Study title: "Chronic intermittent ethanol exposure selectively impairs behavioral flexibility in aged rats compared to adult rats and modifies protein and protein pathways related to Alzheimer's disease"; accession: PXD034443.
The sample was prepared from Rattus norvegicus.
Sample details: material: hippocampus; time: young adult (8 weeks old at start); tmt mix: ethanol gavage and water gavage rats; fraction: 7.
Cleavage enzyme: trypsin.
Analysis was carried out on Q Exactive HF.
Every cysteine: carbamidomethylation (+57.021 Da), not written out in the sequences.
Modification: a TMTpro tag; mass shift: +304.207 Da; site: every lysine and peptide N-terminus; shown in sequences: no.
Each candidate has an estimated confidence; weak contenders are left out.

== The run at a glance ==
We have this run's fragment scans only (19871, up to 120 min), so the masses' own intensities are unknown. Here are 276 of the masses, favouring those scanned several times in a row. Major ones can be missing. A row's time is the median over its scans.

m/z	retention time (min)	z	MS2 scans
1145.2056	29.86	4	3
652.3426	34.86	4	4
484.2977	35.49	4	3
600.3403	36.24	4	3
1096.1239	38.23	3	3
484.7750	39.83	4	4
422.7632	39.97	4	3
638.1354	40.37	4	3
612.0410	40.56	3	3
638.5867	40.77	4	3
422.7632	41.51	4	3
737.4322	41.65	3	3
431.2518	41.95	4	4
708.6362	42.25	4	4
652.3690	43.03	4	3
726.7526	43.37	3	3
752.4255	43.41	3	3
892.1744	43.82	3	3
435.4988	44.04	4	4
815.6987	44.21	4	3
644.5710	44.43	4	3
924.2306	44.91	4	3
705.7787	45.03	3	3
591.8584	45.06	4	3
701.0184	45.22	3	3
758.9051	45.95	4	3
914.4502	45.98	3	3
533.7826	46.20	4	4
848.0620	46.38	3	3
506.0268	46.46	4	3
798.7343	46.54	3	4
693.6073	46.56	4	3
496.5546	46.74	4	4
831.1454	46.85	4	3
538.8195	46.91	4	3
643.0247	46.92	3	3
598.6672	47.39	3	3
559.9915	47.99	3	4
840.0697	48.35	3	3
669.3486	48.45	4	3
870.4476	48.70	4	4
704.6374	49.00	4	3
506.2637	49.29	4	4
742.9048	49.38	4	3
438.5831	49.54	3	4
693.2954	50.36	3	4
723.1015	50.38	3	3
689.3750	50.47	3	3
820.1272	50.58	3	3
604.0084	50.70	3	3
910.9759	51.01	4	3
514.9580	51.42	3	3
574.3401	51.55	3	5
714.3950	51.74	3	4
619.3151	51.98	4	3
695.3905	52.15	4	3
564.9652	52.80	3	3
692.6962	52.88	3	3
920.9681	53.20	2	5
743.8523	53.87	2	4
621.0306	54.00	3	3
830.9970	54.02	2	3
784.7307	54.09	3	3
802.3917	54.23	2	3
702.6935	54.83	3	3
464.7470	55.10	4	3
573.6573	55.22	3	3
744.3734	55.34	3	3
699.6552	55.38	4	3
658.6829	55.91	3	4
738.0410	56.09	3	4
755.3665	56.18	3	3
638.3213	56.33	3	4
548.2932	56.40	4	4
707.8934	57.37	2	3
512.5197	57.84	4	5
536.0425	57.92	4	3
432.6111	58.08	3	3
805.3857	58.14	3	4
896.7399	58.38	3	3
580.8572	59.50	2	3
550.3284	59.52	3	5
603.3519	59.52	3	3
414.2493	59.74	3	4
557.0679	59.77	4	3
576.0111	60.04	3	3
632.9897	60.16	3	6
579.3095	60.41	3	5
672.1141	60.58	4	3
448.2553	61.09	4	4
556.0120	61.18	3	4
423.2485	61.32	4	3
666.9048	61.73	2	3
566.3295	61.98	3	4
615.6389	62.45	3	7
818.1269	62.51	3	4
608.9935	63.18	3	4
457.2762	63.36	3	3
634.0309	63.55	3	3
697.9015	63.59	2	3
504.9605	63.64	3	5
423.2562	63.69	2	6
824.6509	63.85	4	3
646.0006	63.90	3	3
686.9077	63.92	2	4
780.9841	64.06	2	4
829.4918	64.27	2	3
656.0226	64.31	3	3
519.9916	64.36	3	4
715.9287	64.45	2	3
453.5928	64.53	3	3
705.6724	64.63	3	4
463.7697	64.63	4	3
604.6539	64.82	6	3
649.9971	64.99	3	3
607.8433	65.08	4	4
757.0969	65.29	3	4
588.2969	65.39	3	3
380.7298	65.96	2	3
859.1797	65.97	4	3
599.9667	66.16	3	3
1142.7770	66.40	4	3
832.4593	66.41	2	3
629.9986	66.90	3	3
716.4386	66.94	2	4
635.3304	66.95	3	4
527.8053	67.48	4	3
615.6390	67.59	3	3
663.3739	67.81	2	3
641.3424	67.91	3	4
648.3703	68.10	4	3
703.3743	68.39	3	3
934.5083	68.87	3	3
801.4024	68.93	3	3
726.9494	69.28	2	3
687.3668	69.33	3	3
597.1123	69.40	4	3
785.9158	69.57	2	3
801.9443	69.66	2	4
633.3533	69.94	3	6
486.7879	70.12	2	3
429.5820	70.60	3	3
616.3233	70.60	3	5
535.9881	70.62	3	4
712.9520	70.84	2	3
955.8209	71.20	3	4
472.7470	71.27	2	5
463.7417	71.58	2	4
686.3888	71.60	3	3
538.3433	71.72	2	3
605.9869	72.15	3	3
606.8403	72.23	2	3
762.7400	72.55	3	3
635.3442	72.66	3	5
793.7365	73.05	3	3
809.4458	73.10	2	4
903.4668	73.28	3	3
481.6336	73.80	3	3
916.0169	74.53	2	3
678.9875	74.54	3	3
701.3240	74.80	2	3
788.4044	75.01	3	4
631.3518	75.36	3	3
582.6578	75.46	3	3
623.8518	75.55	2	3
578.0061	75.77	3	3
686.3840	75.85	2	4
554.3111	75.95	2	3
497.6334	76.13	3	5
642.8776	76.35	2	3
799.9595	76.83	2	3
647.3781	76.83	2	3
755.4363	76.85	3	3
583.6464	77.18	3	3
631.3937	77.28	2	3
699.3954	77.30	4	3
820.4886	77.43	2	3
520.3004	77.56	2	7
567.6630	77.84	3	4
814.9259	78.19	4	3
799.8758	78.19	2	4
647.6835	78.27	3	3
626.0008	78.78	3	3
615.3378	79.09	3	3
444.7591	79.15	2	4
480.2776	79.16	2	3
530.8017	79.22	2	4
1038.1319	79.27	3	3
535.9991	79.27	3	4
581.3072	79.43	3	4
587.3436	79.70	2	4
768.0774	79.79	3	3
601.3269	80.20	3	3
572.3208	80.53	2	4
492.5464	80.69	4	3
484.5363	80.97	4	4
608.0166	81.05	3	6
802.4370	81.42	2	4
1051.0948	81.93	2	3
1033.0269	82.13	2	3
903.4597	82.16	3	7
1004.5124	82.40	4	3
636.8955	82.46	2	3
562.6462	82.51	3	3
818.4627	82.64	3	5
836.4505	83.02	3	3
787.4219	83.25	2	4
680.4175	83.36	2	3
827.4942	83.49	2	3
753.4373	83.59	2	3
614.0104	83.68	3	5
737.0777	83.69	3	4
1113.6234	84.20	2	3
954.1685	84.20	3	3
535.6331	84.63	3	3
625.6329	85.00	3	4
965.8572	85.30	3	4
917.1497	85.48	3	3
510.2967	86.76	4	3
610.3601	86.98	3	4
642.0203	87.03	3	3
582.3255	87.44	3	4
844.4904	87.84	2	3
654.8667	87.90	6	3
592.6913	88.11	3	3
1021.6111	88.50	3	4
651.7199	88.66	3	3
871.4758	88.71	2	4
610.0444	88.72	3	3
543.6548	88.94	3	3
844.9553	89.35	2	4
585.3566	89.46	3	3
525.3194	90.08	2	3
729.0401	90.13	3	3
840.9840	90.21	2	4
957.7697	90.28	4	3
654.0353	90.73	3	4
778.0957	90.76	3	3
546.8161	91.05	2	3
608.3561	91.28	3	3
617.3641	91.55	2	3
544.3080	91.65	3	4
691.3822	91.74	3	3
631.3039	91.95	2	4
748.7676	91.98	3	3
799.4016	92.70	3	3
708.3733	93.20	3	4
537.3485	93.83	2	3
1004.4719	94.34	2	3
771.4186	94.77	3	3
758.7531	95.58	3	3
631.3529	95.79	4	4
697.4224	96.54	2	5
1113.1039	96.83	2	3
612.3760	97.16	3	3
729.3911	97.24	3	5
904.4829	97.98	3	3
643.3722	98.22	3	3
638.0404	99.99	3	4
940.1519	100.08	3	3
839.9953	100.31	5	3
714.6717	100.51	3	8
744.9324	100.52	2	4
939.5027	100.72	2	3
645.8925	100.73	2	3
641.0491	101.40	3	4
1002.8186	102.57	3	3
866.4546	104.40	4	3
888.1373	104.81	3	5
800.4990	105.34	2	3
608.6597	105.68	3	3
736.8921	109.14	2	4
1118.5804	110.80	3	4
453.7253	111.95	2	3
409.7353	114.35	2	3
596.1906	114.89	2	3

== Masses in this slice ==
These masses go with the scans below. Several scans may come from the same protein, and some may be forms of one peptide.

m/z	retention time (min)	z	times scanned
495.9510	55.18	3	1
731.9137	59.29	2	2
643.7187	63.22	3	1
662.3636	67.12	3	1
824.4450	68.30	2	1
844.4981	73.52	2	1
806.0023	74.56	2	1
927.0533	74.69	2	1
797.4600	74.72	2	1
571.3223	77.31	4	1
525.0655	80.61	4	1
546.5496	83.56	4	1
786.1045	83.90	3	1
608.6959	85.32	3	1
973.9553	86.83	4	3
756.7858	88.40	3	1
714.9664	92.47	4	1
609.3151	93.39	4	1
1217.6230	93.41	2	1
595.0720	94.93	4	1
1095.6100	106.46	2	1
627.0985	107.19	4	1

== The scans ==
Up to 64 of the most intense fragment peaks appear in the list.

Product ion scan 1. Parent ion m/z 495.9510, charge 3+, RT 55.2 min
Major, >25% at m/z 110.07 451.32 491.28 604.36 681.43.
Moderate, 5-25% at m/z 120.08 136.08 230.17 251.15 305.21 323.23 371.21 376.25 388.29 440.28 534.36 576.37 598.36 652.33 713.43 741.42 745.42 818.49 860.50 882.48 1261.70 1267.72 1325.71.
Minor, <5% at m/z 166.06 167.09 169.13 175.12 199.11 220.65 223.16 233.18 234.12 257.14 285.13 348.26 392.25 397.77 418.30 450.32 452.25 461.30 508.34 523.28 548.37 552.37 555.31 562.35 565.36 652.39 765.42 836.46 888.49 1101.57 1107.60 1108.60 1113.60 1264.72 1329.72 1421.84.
Sequence: ADLHFM[Oxidation]K, probability 99%
Interpreted peaks: 110.07 = immonium H | 120.08 = immonium F | 223.16 = LH-28 internal | 251.15 = LH internal | 257.14 = HF-28 internal | 285.13 = HF internal | 305.21 = intact tag | 348.26 = a1 | 371.21 = b4(2+) | 376.25 = b1 | 451.32 = y1 | 491.28 = b2 | 534.36 = y2-64 | 576.37 = a3 | 598.36 = y2 | 604.36 = b3 | 681.43 = y3-64 | 713.43 = a4 | 741.42 = b4 | 745.42 = y3 | 818.49 = y4-64 | 860.50 = a5 | 882.48 = y4 | 888.49 = b5

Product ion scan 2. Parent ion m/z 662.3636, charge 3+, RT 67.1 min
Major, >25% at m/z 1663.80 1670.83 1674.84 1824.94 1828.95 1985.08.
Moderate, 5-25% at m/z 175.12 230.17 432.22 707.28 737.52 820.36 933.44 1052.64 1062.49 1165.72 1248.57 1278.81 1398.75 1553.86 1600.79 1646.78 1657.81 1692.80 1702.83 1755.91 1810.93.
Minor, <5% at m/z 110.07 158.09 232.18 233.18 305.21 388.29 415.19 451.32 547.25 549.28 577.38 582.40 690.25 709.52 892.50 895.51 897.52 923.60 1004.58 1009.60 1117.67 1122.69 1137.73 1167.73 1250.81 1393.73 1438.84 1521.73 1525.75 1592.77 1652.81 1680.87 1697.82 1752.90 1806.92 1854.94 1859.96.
Sequence: KWELICDQER, probability 99%
Interpreted peaks: 158.09 = y1-17 | 175.12 = y1 | 305.21 = intact tag | 415.19 = y3-17 | 432.22 = y3 | 547.25 = y4 | 690.25 = y5-17 | 707.28 = y5 | 709.52 = a1 | 737.52 = b1 | 820.36 = y6 | 923.60 = b2 | 933.44 = y7 | 1052.64 = b3 | 1062.49 = y8 | 1137.73 = a4 | 1165.72 = b4 | 1248.57 = y9 | 1250.81 = a5 | 1278.81 = b5 | 1438.84 = b6 | 1553.86 = b7 | 1985.08 = p

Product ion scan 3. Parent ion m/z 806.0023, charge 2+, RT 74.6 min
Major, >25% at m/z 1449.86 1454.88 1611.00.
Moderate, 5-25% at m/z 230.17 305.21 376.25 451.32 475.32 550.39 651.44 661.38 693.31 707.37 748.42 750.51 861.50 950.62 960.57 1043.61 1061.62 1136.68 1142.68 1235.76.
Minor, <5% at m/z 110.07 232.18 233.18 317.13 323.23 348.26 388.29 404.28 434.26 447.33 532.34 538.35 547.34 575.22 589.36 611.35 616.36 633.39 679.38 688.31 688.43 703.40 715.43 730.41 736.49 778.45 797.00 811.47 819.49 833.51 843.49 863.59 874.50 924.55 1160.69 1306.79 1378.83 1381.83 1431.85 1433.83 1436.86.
Sequence: AVGESLVTVK, probability 99%
Interpreted peaks: 305.21 = intact tag | 348.26 = a1 | 376.25 = b1 | 447.33 = a2 | 451.32 = y1 | 475.32 = b2 | 532.34 = b3 | 550.39 = y2 | 633.39 = a4 | 651.44 = y3 | 661.38 = b4 | 730.41 = b5-18 | 748.42 = b5 | 750.51 = y4 | 797.00 = p-18(2+) | 833.51 = a6 | 843.49 = b6-18 | 861.50 = b6 | 863.59 = y5 | 950.62 = y6 | 960.57 = b7 | 1043.61 = b8-18 | 1061.62 = b8 | 1136.68 = y8 | 1142.68 = b9-18 | 1160.69 = b9 | 1235.76 = y9 | 1611.00 = p

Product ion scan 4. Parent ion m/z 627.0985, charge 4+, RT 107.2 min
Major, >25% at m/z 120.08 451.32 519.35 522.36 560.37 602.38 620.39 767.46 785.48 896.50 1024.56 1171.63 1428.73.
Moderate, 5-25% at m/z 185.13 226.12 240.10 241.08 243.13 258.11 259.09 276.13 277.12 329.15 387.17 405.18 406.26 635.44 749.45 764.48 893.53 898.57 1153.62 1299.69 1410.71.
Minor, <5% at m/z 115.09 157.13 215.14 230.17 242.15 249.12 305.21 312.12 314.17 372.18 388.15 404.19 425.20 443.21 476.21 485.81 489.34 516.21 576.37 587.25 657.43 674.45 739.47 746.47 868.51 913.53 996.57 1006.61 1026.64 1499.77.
Sequence: TITFEQFQEALEELAK, probability 99%
Interpreted peaks: 120.08 = immonium F | 157.13 = AL-28 internal | 185.13 = AL internal | 215.14 = IT internal | 240.10 = EQ-18 internal | 241.08 = EE-18 internal | 243.13 = LE internal | 249.12 = TF internal | 258.11 = EQ internal | 259.09 = EE internal | 276.13 = QF internal | 277.12 = FE internal | 305.21 = intact tag | 314.17 = EAL internal | 329.15 = QEA internal | 372.18 = LEE internal | 387.17 = FEQ-18 internal | 404.19 = QFQ internal | 405.18 = FEQ internal | 406.26 = b1 | 443.21 = EALE internal | 451.32 = y1 | 476.21 = FQEA internal | 519.35 = b2 | 522.36 = y2 | 602.38 = b3-18 | 620.39 = b3 | 635.44 = y3 | 739.47 = a4 | 746.47 = y4-18 | 749.45 = b4-18 | 764.48 = y4 | 767.46 = b4 | 868.51 = a5 | 893.53 = y5 | 896.50 = b5 | 996.57 = a6 | 1006.61 = y6 | 1024.56 = b6 | 1153.62 = b7-18 | 1171.63 = b7 | 1299.69 = b8 | 1410.71 = b9-18 | 1428.73 = b9 | 1499.77 = b10

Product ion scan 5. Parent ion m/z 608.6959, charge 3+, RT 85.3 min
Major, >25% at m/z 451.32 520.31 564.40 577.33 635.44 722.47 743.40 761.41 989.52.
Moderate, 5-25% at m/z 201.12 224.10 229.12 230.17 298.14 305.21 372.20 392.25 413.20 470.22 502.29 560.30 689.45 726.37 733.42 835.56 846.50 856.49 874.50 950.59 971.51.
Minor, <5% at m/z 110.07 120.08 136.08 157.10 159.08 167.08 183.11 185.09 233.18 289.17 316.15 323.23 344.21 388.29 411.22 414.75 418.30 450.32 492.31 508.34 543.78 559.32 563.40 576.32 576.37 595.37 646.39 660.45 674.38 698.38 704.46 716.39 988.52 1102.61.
Sequence: SQGPSLDISALK, probability 99%
Interpreted peaks: 157.10 = PS-28 internal | 159.08 = SA internal | 167.08 = PS-18 internal | 183.11 = SL-18 internal | 185.09 = PS internal | 201.12 = SL internal | 229.12 = LD internal | 298.14 = SLD-18 internal | 305.21 = intact tag | 316.15 = SLD internal | 392.25 = b1 | 413.20 = PSLD internal | 451.32 = y1 | 492.31 = a2 | 502.29 = b2-18 | 520.31 = b2 | 559.32 = b3-18 | 560.30 = b3-17 | 564.40 = y2 | 577.33 = b3 | 635.44 = y3 | 646.39 = a4 | 674.38 = b4 | 704.46 = y4-18 | 722.47 = y4 | 733.42 = a5 | 743.40 = b5-18 | 761.41 = b5 | 835.56 = y5 | 846.50 = a6 | 856.49 = b6-18 | 874.50 = b6 | 950.59 = y6 | 971.51 = b7-18 | 989.52 = b7 | 1102.61 = b8

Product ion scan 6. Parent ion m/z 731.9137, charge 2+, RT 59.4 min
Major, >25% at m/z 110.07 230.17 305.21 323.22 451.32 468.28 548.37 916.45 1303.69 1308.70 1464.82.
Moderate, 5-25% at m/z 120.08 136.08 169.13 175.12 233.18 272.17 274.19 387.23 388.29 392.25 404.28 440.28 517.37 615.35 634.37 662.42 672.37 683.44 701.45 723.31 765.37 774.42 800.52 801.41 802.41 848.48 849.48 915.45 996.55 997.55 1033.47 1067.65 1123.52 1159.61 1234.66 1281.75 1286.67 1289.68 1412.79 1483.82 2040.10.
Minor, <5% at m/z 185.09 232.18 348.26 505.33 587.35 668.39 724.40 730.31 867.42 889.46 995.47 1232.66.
Sequence: YFGENPK, probability 99%
Interpreted peaks: 120.08 = immonium F | 136.08 = immonium Y | 305.21 = intact tag | 440.28 = a1 | 451.32 = y1 | 468.28 = b1 | 548.37 = y2 | 587.35 = a2 | 615.35 = b2 | 662.42 = y3 | 672.37 = b3 | 801.41 = b4 | 848.48 = y5 | 915.45 = b5

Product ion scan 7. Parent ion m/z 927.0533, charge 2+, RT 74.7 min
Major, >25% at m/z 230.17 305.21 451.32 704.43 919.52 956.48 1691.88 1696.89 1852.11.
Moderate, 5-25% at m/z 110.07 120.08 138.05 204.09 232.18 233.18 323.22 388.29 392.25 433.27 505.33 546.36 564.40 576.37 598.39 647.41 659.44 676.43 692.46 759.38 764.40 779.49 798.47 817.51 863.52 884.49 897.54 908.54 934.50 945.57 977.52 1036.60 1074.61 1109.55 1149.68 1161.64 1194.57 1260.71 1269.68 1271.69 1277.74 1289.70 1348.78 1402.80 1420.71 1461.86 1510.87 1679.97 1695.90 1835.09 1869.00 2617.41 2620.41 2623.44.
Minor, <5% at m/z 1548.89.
Sequence: SLAQLQESQLK, probability 99%
Interpreted peaks: 305.21 = intact tag | 392.25 = b1 | 451.32 = y1 | 505.33 = b2 | 564.40 = y2 | 576.37 = b3 | 676.43 = a4 | 692.46 = y3 | 704.43 = b4 | 779.49 = y4 | 817.51 = b5 | 908.54 = y5 | 945.57 = b6 | 1036.60 = y6 | 1074.61 = b7 | 1149.68 = y7 | 1161.64 = b8 | 1260.71 = y8-17 | 1271.69 = b9-18 | 1277.74 = y8 | 1289.70 = b9 | 1348.78 = y9 | 1402.80 = b10 | 1461.86 = y10

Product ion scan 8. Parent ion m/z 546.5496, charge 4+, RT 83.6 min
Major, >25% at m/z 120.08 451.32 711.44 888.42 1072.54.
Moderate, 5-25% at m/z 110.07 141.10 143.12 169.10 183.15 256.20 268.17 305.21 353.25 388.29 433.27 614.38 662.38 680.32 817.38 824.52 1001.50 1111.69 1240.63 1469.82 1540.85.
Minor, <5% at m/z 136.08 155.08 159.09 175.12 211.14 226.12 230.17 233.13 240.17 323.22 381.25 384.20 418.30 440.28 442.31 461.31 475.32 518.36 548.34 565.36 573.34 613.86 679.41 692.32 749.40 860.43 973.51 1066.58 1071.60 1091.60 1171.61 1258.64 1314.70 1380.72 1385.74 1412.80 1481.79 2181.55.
Sequence: DMEHALAVSVFNNK, probability 99%
Interpreted peaks: 110.07 = immonium H | 120.08 = immonium F | 305.21 = intact tag | 451.32 = y1 | 548.34 = y2-17 | 565.36 = y2 | 662.38 = y3-17 | 679.41 = y3 | 680.32 = b3 | 817.38 = b4 | 860.43 = a5 | 888.42 = b5 | 973.51 = a6 | 1001.50 = b6 | 1072.54 = b7 | 1171.61 = b8 | 1240.63 = b9-18 | 1258.64 = b9

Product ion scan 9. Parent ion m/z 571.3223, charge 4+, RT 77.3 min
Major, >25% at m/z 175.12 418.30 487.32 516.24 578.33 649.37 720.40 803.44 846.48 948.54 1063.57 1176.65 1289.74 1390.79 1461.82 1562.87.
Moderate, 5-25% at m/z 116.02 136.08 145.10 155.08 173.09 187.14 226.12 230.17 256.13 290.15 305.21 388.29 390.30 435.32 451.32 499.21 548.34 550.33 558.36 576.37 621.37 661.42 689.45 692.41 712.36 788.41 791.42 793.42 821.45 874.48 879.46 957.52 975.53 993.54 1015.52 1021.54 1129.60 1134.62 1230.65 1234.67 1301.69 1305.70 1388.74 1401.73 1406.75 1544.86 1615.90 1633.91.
Sequence: LCAATATILDKPEDR, probability 99%
Interpreted peaks: 145.10 = AT-28 internal | 155.08 = AT-18 internal | 173.09 = AT internal | 175.12 = y1 | 290.15 = y2 | 305.21 = intact tag | 390.30 = a1 | 418.30 = b1 | 499.21 = y4-17 | 516.24 = y4 | 548.34 = DK internal | 550.33 = a2 | 578.33 = b2 | 621.37 = a3 | 649.37 = b3 | 661.42 = LDK internal | 692.41 = a4 | 720.40 = b4 | 803.44 = b5-18 | 821.45 = b5 | 874.48 = b6-18 | 948.54 = y5 | 975.53 = b7-18 | 993.54 = b7 | 1063.57 = y6 | 1176.65 = y7 | 1289.74 = y8 | 1390.79 = y9 | 1461.82 = y10 | 1544.86 = y11-18 | 1562.87 = y11 | 1615.90 = y12-18 | 1633.91 = y12

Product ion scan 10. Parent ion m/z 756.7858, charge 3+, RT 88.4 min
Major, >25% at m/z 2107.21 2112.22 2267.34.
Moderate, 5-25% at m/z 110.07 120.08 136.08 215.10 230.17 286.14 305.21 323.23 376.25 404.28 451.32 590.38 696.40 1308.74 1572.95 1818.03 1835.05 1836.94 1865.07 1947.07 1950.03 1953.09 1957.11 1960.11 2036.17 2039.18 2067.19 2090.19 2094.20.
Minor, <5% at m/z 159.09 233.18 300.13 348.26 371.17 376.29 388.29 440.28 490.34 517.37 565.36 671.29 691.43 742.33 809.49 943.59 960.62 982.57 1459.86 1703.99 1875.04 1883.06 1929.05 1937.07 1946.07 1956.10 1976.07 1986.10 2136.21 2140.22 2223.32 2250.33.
Sequence: VSVTIRPGMTLLMNK, probability 99%
Interpreted peaks: 305.21 = intact tag | 376.29 = a1 | 404.28 = b1 | 451.32 = y1 | 565.36 = y2 | 590.38 = b3 | 691.43 = b4 | 696.40 = y3 | 809.49 = y4 | 943.59 = b6-17 | 960.62 = b6 | 1308.74 = y9 | 1459.86 = b11 | 1572.95 = b12 | 1703.99 = b13 | 1818.03 = b14 | 1865.07 = y14

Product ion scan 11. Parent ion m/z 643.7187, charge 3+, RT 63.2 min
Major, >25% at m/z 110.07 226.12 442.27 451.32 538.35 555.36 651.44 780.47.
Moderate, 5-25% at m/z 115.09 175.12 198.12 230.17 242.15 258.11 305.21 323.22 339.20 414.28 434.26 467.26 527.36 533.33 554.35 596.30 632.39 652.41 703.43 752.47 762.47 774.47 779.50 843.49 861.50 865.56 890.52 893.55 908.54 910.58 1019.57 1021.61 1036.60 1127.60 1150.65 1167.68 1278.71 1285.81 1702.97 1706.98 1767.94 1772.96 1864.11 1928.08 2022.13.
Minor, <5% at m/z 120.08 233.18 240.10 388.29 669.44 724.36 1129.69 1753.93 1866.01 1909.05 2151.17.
Sequence: HIPQLQEQLSK, probability 99%
Interpreted peaks: 110.07 = immonium H | 198.12 = PQ-28 internal | 226.12 = PQ internal | 240.10 = QE-18 internal | 242.15 = QL internal | 258.11 = QE internal | 305.21 = intact tag | 339.20 = IPQ internal | 414.28 = a1 | 442.27 = b1 | 451.32 = y1 | 467.26 = PQLQ internal | 527.36 = a2 | 538.35 = y2 | 555.36 = b2 | 596.30 = PQLQE internal | 651.44 = y3 | 652.41 = b3 | 724.36 = PQLQEQ internal | 752.47 = a4 | 779.50 = y4 | 780.47 = b4 | 865.56 = a5 | 890.52 = y5-18 | 893.55 = b5 | 908.54 = y5 | 1019.57 = y6-17 | 1021.61 = b6 | 1036.60 = y6 | 1150.65 = b7 | 1278.71 = b8

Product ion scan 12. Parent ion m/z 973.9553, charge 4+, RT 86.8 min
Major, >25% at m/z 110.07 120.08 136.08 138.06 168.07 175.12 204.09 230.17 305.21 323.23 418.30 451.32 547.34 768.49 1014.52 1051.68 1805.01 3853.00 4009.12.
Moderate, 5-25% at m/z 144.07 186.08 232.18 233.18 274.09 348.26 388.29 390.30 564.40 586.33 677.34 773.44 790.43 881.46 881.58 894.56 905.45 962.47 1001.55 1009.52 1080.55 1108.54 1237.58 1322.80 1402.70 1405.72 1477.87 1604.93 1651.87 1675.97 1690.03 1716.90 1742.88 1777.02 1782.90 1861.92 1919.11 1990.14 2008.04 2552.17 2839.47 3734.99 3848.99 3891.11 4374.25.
Sequence: GGEELDGFEGEASSTSMISGASSPYQPTTEPVSQR, probability 60%
Interpreted peaks: 120.08 = immonium F | 136.08 = immonium Y | 175.12 = y1 | 305.21 = intact tag | 586.33 = y5 | 677.34 = b4 | 790.43 = b5 | 905.45 = b6 | 962.47 = b7 | 1014.52 = y9 | 1402.70 = y12

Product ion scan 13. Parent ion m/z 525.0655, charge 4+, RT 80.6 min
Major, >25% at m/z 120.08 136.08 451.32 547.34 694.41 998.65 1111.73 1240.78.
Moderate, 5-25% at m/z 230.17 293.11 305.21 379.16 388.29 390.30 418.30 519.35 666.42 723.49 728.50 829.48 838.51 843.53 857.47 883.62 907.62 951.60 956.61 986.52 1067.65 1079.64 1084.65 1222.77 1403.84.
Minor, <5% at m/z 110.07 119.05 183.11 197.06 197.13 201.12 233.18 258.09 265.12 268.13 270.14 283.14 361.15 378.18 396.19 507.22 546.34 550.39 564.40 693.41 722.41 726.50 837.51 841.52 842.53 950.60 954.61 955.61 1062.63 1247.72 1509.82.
Sequence: IEFYELDKK, probability 99%
Interpreted peaks: 120.08 = immonium F | 136.08 = immonium Y | 265.12 = YE-28 internal | 293.11 = YE internal | 305.21 = intact tag | 390.30 = a1 | 418.30 = b1 | 451.32 = y1 | 519.35 = a2 | 547.34 = b2 | 666.42 = a3 | 694.41 = b3 | 829.48 = a4 | 857.47 = b4 | 883.62 = y2 | 986.52 = b5 | 998.65 = y3 | 1111.73 = y4 | 1222.77 = y5-18 | 1240.78 = y5 | 1403.84 = y6

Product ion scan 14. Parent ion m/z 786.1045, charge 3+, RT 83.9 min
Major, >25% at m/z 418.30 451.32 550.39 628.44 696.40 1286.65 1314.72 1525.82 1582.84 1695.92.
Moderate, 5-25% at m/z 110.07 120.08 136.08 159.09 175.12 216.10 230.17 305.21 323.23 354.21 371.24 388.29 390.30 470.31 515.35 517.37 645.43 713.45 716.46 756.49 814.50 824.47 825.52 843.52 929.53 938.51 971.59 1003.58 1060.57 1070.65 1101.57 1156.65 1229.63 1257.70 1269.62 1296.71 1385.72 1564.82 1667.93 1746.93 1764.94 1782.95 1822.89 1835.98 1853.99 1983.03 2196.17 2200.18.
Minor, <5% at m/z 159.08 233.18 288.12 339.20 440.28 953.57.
Sequence: LPLQSQVGQYNQPEVPVR, probability 99%
Interpreted peaks: 136.08 = immonium Y | 175.12 = y1 | 305.21 = intact tag | 339.20 = PLQ internal | 354.21 = y3-17 | 371.24 = y3 | 390.30 = a1 | 418.30 = b1 | 470.31 = y4 | 515.35 = b2 | 628.44 = b3 | 696.40 = y6 | 756.49 = b4 | 824.47 = y7 | 825.52 = b5-18 | 843.52 = b5 | 938.51 = y8 | 953.57 = b6-18 | 971.59 = b6 | 1070.65 = b7 | 1101.57 = y9 | 1229.63 = y10 | 1269.62 = y11-17 | 1286.65 = y11 | 1385.72 = y12

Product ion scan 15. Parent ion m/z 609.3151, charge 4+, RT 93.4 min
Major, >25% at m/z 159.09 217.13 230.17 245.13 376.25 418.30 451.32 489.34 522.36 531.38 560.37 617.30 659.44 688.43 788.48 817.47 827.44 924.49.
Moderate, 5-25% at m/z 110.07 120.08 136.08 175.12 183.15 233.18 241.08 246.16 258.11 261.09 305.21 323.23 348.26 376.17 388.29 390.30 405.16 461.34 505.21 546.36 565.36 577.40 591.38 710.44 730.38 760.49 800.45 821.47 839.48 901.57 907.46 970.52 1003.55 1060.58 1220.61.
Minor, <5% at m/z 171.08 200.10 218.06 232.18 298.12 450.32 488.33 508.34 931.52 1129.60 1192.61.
Sequence: ALAQEWGCPFMETSAK, probability 99%
Interpreted peaks: 120.08 = immonium F | 159.09 = immonium W | 200.10 = AQ internal | 217.13 = PF-28 internal | 218.06 = GC internal | 245.13 = PF internal | 258.11 = QE internal | 261.09 = ME internal | 305.21 = intact tag | 348.26 = a1 | 376.17 = PFM internal | 376.25 = b1 | 405.16 = CPF internal | 451.32 = y1 | 461.34 = a2 | 489.34 = b2 | 505.21 = PFME internal | 522.36 = y2 | 560.37 = b3 | 591.38 = y3-18 | 688.43 = b4 | 710.44 = y4 | 800.45 = b5-17 | 817.47 = b5 | 821.47 = y5-18 | 839.48 = y5 | 970.52 = y6 | 1003.55 = b6 | 1060.58 = b7 | 1192.61 = a8 | 1220.61 = b8

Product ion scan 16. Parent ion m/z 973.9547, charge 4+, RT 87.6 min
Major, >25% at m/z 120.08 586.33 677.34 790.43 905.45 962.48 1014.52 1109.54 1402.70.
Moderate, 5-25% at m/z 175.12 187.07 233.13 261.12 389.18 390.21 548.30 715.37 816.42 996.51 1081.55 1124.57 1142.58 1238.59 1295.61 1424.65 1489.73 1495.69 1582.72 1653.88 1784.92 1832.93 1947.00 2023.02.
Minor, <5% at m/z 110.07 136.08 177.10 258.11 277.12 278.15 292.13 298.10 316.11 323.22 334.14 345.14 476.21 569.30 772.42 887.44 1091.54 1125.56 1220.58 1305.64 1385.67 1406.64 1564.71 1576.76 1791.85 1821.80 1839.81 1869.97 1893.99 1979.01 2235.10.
Sequence: GGEELDGFEGEASSTSMISGASSPYQPTTEPVSQR, probability 99%
Interpreted peaks: 120.08 = immonium F | 136.08 = immonium Y | 175.12 = y1 | 187.07 = GE internal | 233.13 = PY-28 internal | 258.11 = GEA internal | 261.12 = PY internal | 277.12 = FE internal | 292.13 = YQ internal | 298.10 = GEE-18 internal | 316.11 = GEE internal | 334.14 = GFE internal | 345.14 = GEAS internal | 389.18 = PYQ internal | 390.21 = y3 | 476.21 = SPYQ internal | 548.30 = b3 | 569.30 = y5-17 | 586.33 = y5 | 677.34 = b4 | 715.37 = y6 | 772.42 = b5-18 | 790.43 = b5 | 816.42 = y7 | 887.44 = b6-18 | 905.45 = b6 | 962.48 = b7 | 996.51 = y9-18 | 1014.52 = y9 | 1081.55 = a8 | 1091.54 = b8-18 | 1109.54 = b8 | 1124.57 = y10-18 | 1125.56 = y10-17 | 1142.58 = y10 | 1220.58 = b9-18 | 1238.59 = b9 | 1295.61 = b10 | 1305.64 = y11 | 1385.67 = y12-17 | 1402.70 = y12 | 1406.64 = b11-18 | 1424.65 = b11 | 1489.73 = y13 | 1495.69 = b12 | 1564.71 = b13-18 | 1576.76 = y14 | 1582.72 = b13 | 1791.85 = y17 | 1839.81 = b16-18

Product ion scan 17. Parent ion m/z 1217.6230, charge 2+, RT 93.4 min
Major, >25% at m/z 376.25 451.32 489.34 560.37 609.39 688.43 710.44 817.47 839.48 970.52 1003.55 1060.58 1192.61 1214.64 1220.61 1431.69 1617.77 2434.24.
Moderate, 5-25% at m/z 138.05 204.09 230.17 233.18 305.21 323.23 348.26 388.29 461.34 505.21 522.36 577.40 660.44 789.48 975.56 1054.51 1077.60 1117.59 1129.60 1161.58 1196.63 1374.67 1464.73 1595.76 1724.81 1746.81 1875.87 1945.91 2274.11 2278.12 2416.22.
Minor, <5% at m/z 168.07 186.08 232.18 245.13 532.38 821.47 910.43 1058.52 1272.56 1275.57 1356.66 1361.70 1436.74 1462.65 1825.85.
The same neutral mass as scan 15, at another charge and at about the same time. Shared peaks include scan 15's b6, b7, b8, y1, y2, y4, y5 and y6.
Sequence: ALAQEWGCPFMETSAK, probability 99%
Interpreted peaks: 245.13 = PF internal | 305.21 = intact tag | 348.26 = a1 | 376.25 = b1 | 451.32 = y1 | 461.34 = a2 | 489.34 = b2 | 505.21 = PFME internal | 522.36 = y2 | 532.38 = a3 | 560.37 = b3 | 609.39 = y3 | 660.44 = a4 | 688.43 = b4 | 710.44 = y4 | 789.48 = a5 | 817.47 = b5 | 821.47 = y5-18 | 839.48 = y5 | 970.52 = y6 | 975.56 = a6 | 1003.55 = b6 | 1060.58 = b7 | 1117.59 = y7 | 1192.61 = a8 | 1196.63 = y8-18 | 1214.64 = y8 | 1220.61 = b8 | 1356.66 = y9-18 | 1374.67 = y9 | 1431.69 = y10 | 1436.74 = a10 | 1464.73 = b10 | 1595.76 = b11 | 1617.77 = y11 | 1724.81 = b12 | 1746.81 = y12 | 1825.85 = b13 | 1945.91 = y14 | 2434.24 = p

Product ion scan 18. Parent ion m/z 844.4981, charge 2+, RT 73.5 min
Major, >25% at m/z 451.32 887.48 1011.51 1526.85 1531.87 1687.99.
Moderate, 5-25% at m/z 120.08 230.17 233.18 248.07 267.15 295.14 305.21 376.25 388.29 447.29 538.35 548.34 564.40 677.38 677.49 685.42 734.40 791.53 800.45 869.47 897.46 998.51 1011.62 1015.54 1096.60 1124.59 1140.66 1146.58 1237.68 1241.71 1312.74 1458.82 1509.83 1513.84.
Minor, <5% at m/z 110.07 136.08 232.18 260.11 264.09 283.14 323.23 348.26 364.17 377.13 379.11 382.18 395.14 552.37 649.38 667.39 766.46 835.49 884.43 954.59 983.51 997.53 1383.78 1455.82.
Sequence: AATEGYNILK, probability 99%
Interpreted peaks: 136.08 = immonium Y | 305.21 = intact tag | 348.26 = a1 | 376.25 = b1 | 447.29 = b2 | 451.32 = y1 | 548.34 = b3 | 564.40 = y2 | 649.38 = a4 | 677.38 = b4 | 677.49 = y3 | 734.40 = b5 | 791.53 = y4 | 835.49 = p-18(2+) | 869.47 = a6 | 897.46 = b6 | 954.59 = y5 | 983.51 = a7 | 1011.51 = b7 | 1011.62 = y6 | 1096.60 = a8 | 1124.59 = b8 | 1140.66 = y7 | 1237.68 = b9 | 1241.71 = y8 | 1312.74 = y9 | 1687.99 = p

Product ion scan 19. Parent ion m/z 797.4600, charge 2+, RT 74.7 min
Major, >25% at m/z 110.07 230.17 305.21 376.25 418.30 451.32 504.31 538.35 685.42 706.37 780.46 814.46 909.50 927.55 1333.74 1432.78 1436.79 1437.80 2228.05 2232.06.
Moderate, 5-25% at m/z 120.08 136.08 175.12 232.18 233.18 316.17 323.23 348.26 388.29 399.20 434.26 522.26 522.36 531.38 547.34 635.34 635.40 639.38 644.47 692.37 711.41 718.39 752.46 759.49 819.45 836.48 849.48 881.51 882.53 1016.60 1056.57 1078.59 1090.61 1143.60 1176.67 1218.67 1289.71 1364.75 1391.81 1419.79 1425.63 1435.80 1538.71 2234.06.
Sequence: AQYIEFSK, probability 99%
Interpreted peaks: 120.08 = immonium F | 136.08 = immonium Y | 305.21 = intact tag | 348.26 = a1 | 376.25 = b1 | 451.32 = y1 | 504.31 = b2 | 538.35 = y2 | 639.38 = a3 | 685.42 = y3 | 752.46 = a4 | 780.46 = b4 | 814.46 = y4 | 909.50 = b5 | 927.55 = y5 | 1056.57 = b6 | 1090.61 = y6 | 1143.60 = b7 | 1218.67 = y7

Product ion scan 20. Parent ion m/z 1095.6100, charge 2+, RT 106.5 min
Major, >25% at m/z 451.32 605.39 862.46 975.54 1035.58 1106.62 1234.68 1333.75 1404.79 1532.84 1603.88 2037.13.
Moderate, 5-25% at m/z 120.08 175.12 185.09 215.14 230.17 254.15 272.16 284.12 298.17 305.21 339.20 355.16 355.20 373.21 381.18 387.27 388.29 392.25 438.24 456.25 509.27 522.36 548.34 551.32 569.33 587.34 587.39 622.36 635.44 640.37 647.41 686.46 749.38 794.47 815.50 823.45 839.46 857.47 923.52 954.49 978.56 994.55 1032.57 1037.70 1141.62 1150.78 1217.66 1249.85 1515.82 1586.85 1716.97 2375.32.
Sequence: unassigned

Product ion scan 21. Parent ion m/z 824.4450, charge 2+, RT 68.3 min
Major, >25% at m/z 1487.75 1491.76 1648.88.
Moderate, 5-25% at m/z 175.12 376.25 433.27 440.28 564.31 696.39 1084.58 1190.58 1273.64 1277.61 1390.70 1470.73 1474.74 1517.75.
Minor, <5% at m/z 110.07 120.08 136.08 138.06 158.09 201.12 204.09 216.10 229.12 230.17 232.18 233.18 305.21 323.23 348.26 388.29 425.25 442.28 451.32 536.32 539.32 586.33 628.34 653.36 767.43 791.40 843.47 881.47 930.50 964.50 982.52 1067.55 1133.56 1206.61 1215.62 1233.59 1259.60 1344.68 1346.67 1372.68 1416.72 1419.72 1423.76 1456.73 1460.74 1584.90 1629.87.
Sequence: AGMPGSSGLGSPLGR, probability 99%
Interpreted peaks: 158.09 = y1-17 | 175.12 = y1 | 305.21 = intact tag | 348.26 = a1 | 376.25 = b1 | 425.25 = y4-17 | 433.27 = b2 | 442.28 = y4 | 536.32 = a3 | 564.31 = b3 | 586.33 = y6 | 843.47 = y9 | 930.50 = y10 | 1067.55 = y12-17 | 1084.58 = y12 | 1206.61 = b11 | 1215.62 = y13

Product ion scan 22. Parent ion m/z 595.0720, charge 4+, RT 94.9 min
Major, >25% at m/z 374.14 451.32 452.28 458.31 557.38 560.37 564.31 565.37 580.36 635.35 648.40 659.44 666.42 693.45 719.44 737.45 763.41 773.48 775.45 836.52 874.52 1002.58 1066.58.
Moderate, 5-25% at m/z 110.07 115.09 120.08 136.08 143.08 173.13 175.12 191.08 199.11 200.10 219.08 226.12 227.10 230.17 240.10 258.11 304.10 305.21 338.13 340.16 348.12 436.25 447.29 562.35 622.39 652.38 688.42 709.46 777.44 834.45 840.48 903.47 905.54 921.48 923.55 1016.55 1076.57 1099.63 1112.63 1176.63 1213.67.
Sequence: FLTAVSMEQPEM[Oxidation]LEK, probability 99%
Interpreted peaks: 120.08 = immonium F | 191.08 = SM-28 internal | 199.11 = PE-28 internal | 219.08 = SM internal | 226.12 = QP internal | 227.10 = PE internal | 240.10 = EQ-18 internal | 258.11 = EQ internal | 305.21 = intact tag | 348.12 = SME internal | 374.14 = PEM[Oxidation] internal | 451.32 = y1 | 452.28 = b1 | 562.35 = y2-18 | 565.37 = b2 | 580.36 = y2 | 648.40 = b3-18 | 666.42 = b3 | 693.45 = y3 | 709.46 = a4 | 719.44 = b4-18 | 737.45 = b4 | 836.52 = b5 | 840.48 = y4 | 905.54 = b6-18 | 923.55 = b6 | 1002.58 = y6-64 | 1066.58 = y6 | 1176.63 = y7-18

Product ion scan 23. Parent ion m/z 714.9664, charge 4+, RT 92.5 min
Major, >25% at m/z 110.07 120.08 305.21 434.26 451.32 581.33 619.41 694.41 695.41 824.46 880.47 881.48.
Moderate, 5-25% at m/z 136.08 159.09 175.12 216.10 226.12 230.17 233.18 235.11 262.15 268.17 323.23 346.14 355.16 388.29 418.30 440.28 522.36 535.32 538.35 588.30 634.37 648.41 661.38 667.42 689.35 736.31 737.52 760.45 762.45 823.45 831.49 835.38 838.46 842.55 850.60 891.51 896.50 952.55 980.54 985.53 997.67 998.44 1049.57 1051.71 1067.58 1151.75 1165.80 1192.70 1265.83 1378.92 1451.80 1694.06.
Sequence: KIFPGLILSDIKPAK, probability 99%
Interpreted peaks: 120.08 = immonium F | 268.17 = PGL internal | 305.21 = intact tag | 451.32 = y1 | 522.36 = y2 | 619.41 = y3 | 737.52 = b1 | 850.60 = b2 | 997.67 = b3 | 1051.71 = y4 | 1151.75 = b5

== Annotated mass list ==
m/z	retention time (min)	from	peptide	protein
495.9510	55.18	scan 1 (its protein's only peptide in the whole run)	ADLHFM[Oxidation]K	Slc4a8 (rests on one peptide)
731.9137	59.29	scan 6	YFGENPK	Fmnl2
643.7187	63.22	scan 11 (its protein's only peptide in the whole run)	HIPQLQEQLSK	Arhgef12 (rests on one peptide)
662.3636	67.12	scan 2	KWELICDQER	Fmnl2
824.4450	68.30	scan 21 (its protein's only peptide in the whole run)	AGMPGSSGLGSPLGR	Bltp1 (rests on one peptide)
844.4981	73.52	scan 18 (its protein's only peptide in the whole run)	AATEGYNILK	Asrgl1 (rests on one peptide)
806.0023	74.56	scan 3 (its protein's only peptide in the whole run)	AVGESLVTVK	Gcc2 (rests on one peptide)
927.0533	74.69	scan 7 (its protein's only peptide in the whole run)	SLAQLQESQLK	Golga4 (rests on one peptide)
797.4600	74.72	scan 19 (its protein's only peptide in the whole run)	AQYIEFSK	Grin1 (rests on one peptide)
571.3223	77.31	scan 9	LCAATATILDKPEDR	Ddt
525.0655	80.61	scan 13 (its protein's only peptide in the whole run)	IEFYELDKK	Pmm2 (rests on one peptide)
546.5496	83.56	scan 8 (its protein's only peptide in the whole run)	DMEHALAVSVFNNK	Tor1a (rests on one peptide)
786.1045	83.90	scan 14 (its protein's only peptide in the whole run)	LPLQSQVGQYNQPEVPVR	Tcf20 (rests on one peptide)
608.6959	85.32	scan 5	SQGPSLDISALK	a variant or close relative of Fmnl2
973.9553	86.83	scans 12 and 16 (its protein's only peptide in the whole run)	GGEELDGFEGEASSTSMISGASSPYQPTTEPVSQR	Cmtm4 (rests on one peptide)
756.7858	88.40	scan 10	VSVTIRPGMTLLMNK	Ddt
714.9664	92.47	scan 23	KIFPGLILSDIKPAK	Adcy1
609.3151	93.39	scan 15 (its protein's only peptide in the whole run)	ALAQEWGCPFMETSAK	a variant or close relative of Rap2a (rests on one peptide)
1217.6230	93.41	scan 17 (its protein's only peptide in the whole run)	ALAQEWGCPFMETSAK	a variant or close relative of Rap2a (rests on one peptide)
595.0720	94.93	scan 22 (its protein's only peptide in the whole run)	FLTAVSMEQPEM[Oxidation]LEK	Gstk1 (rests on one peptide)
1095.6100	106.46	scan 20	unassigned	-
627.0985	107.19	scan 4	TITFEQFQEALEELAK	Tppp

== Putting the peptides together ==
- Scans 2, 5 and 6: 3 peptides of Formin-like 2 (Fmnl2, A0ABK0LBX3) or of its close relatives.
- Scans 9 and 10: 2 peptides of D-dopachrome decarboxylase (Ddt, P80254). These scans cover residues 23-52 of its 118 residues.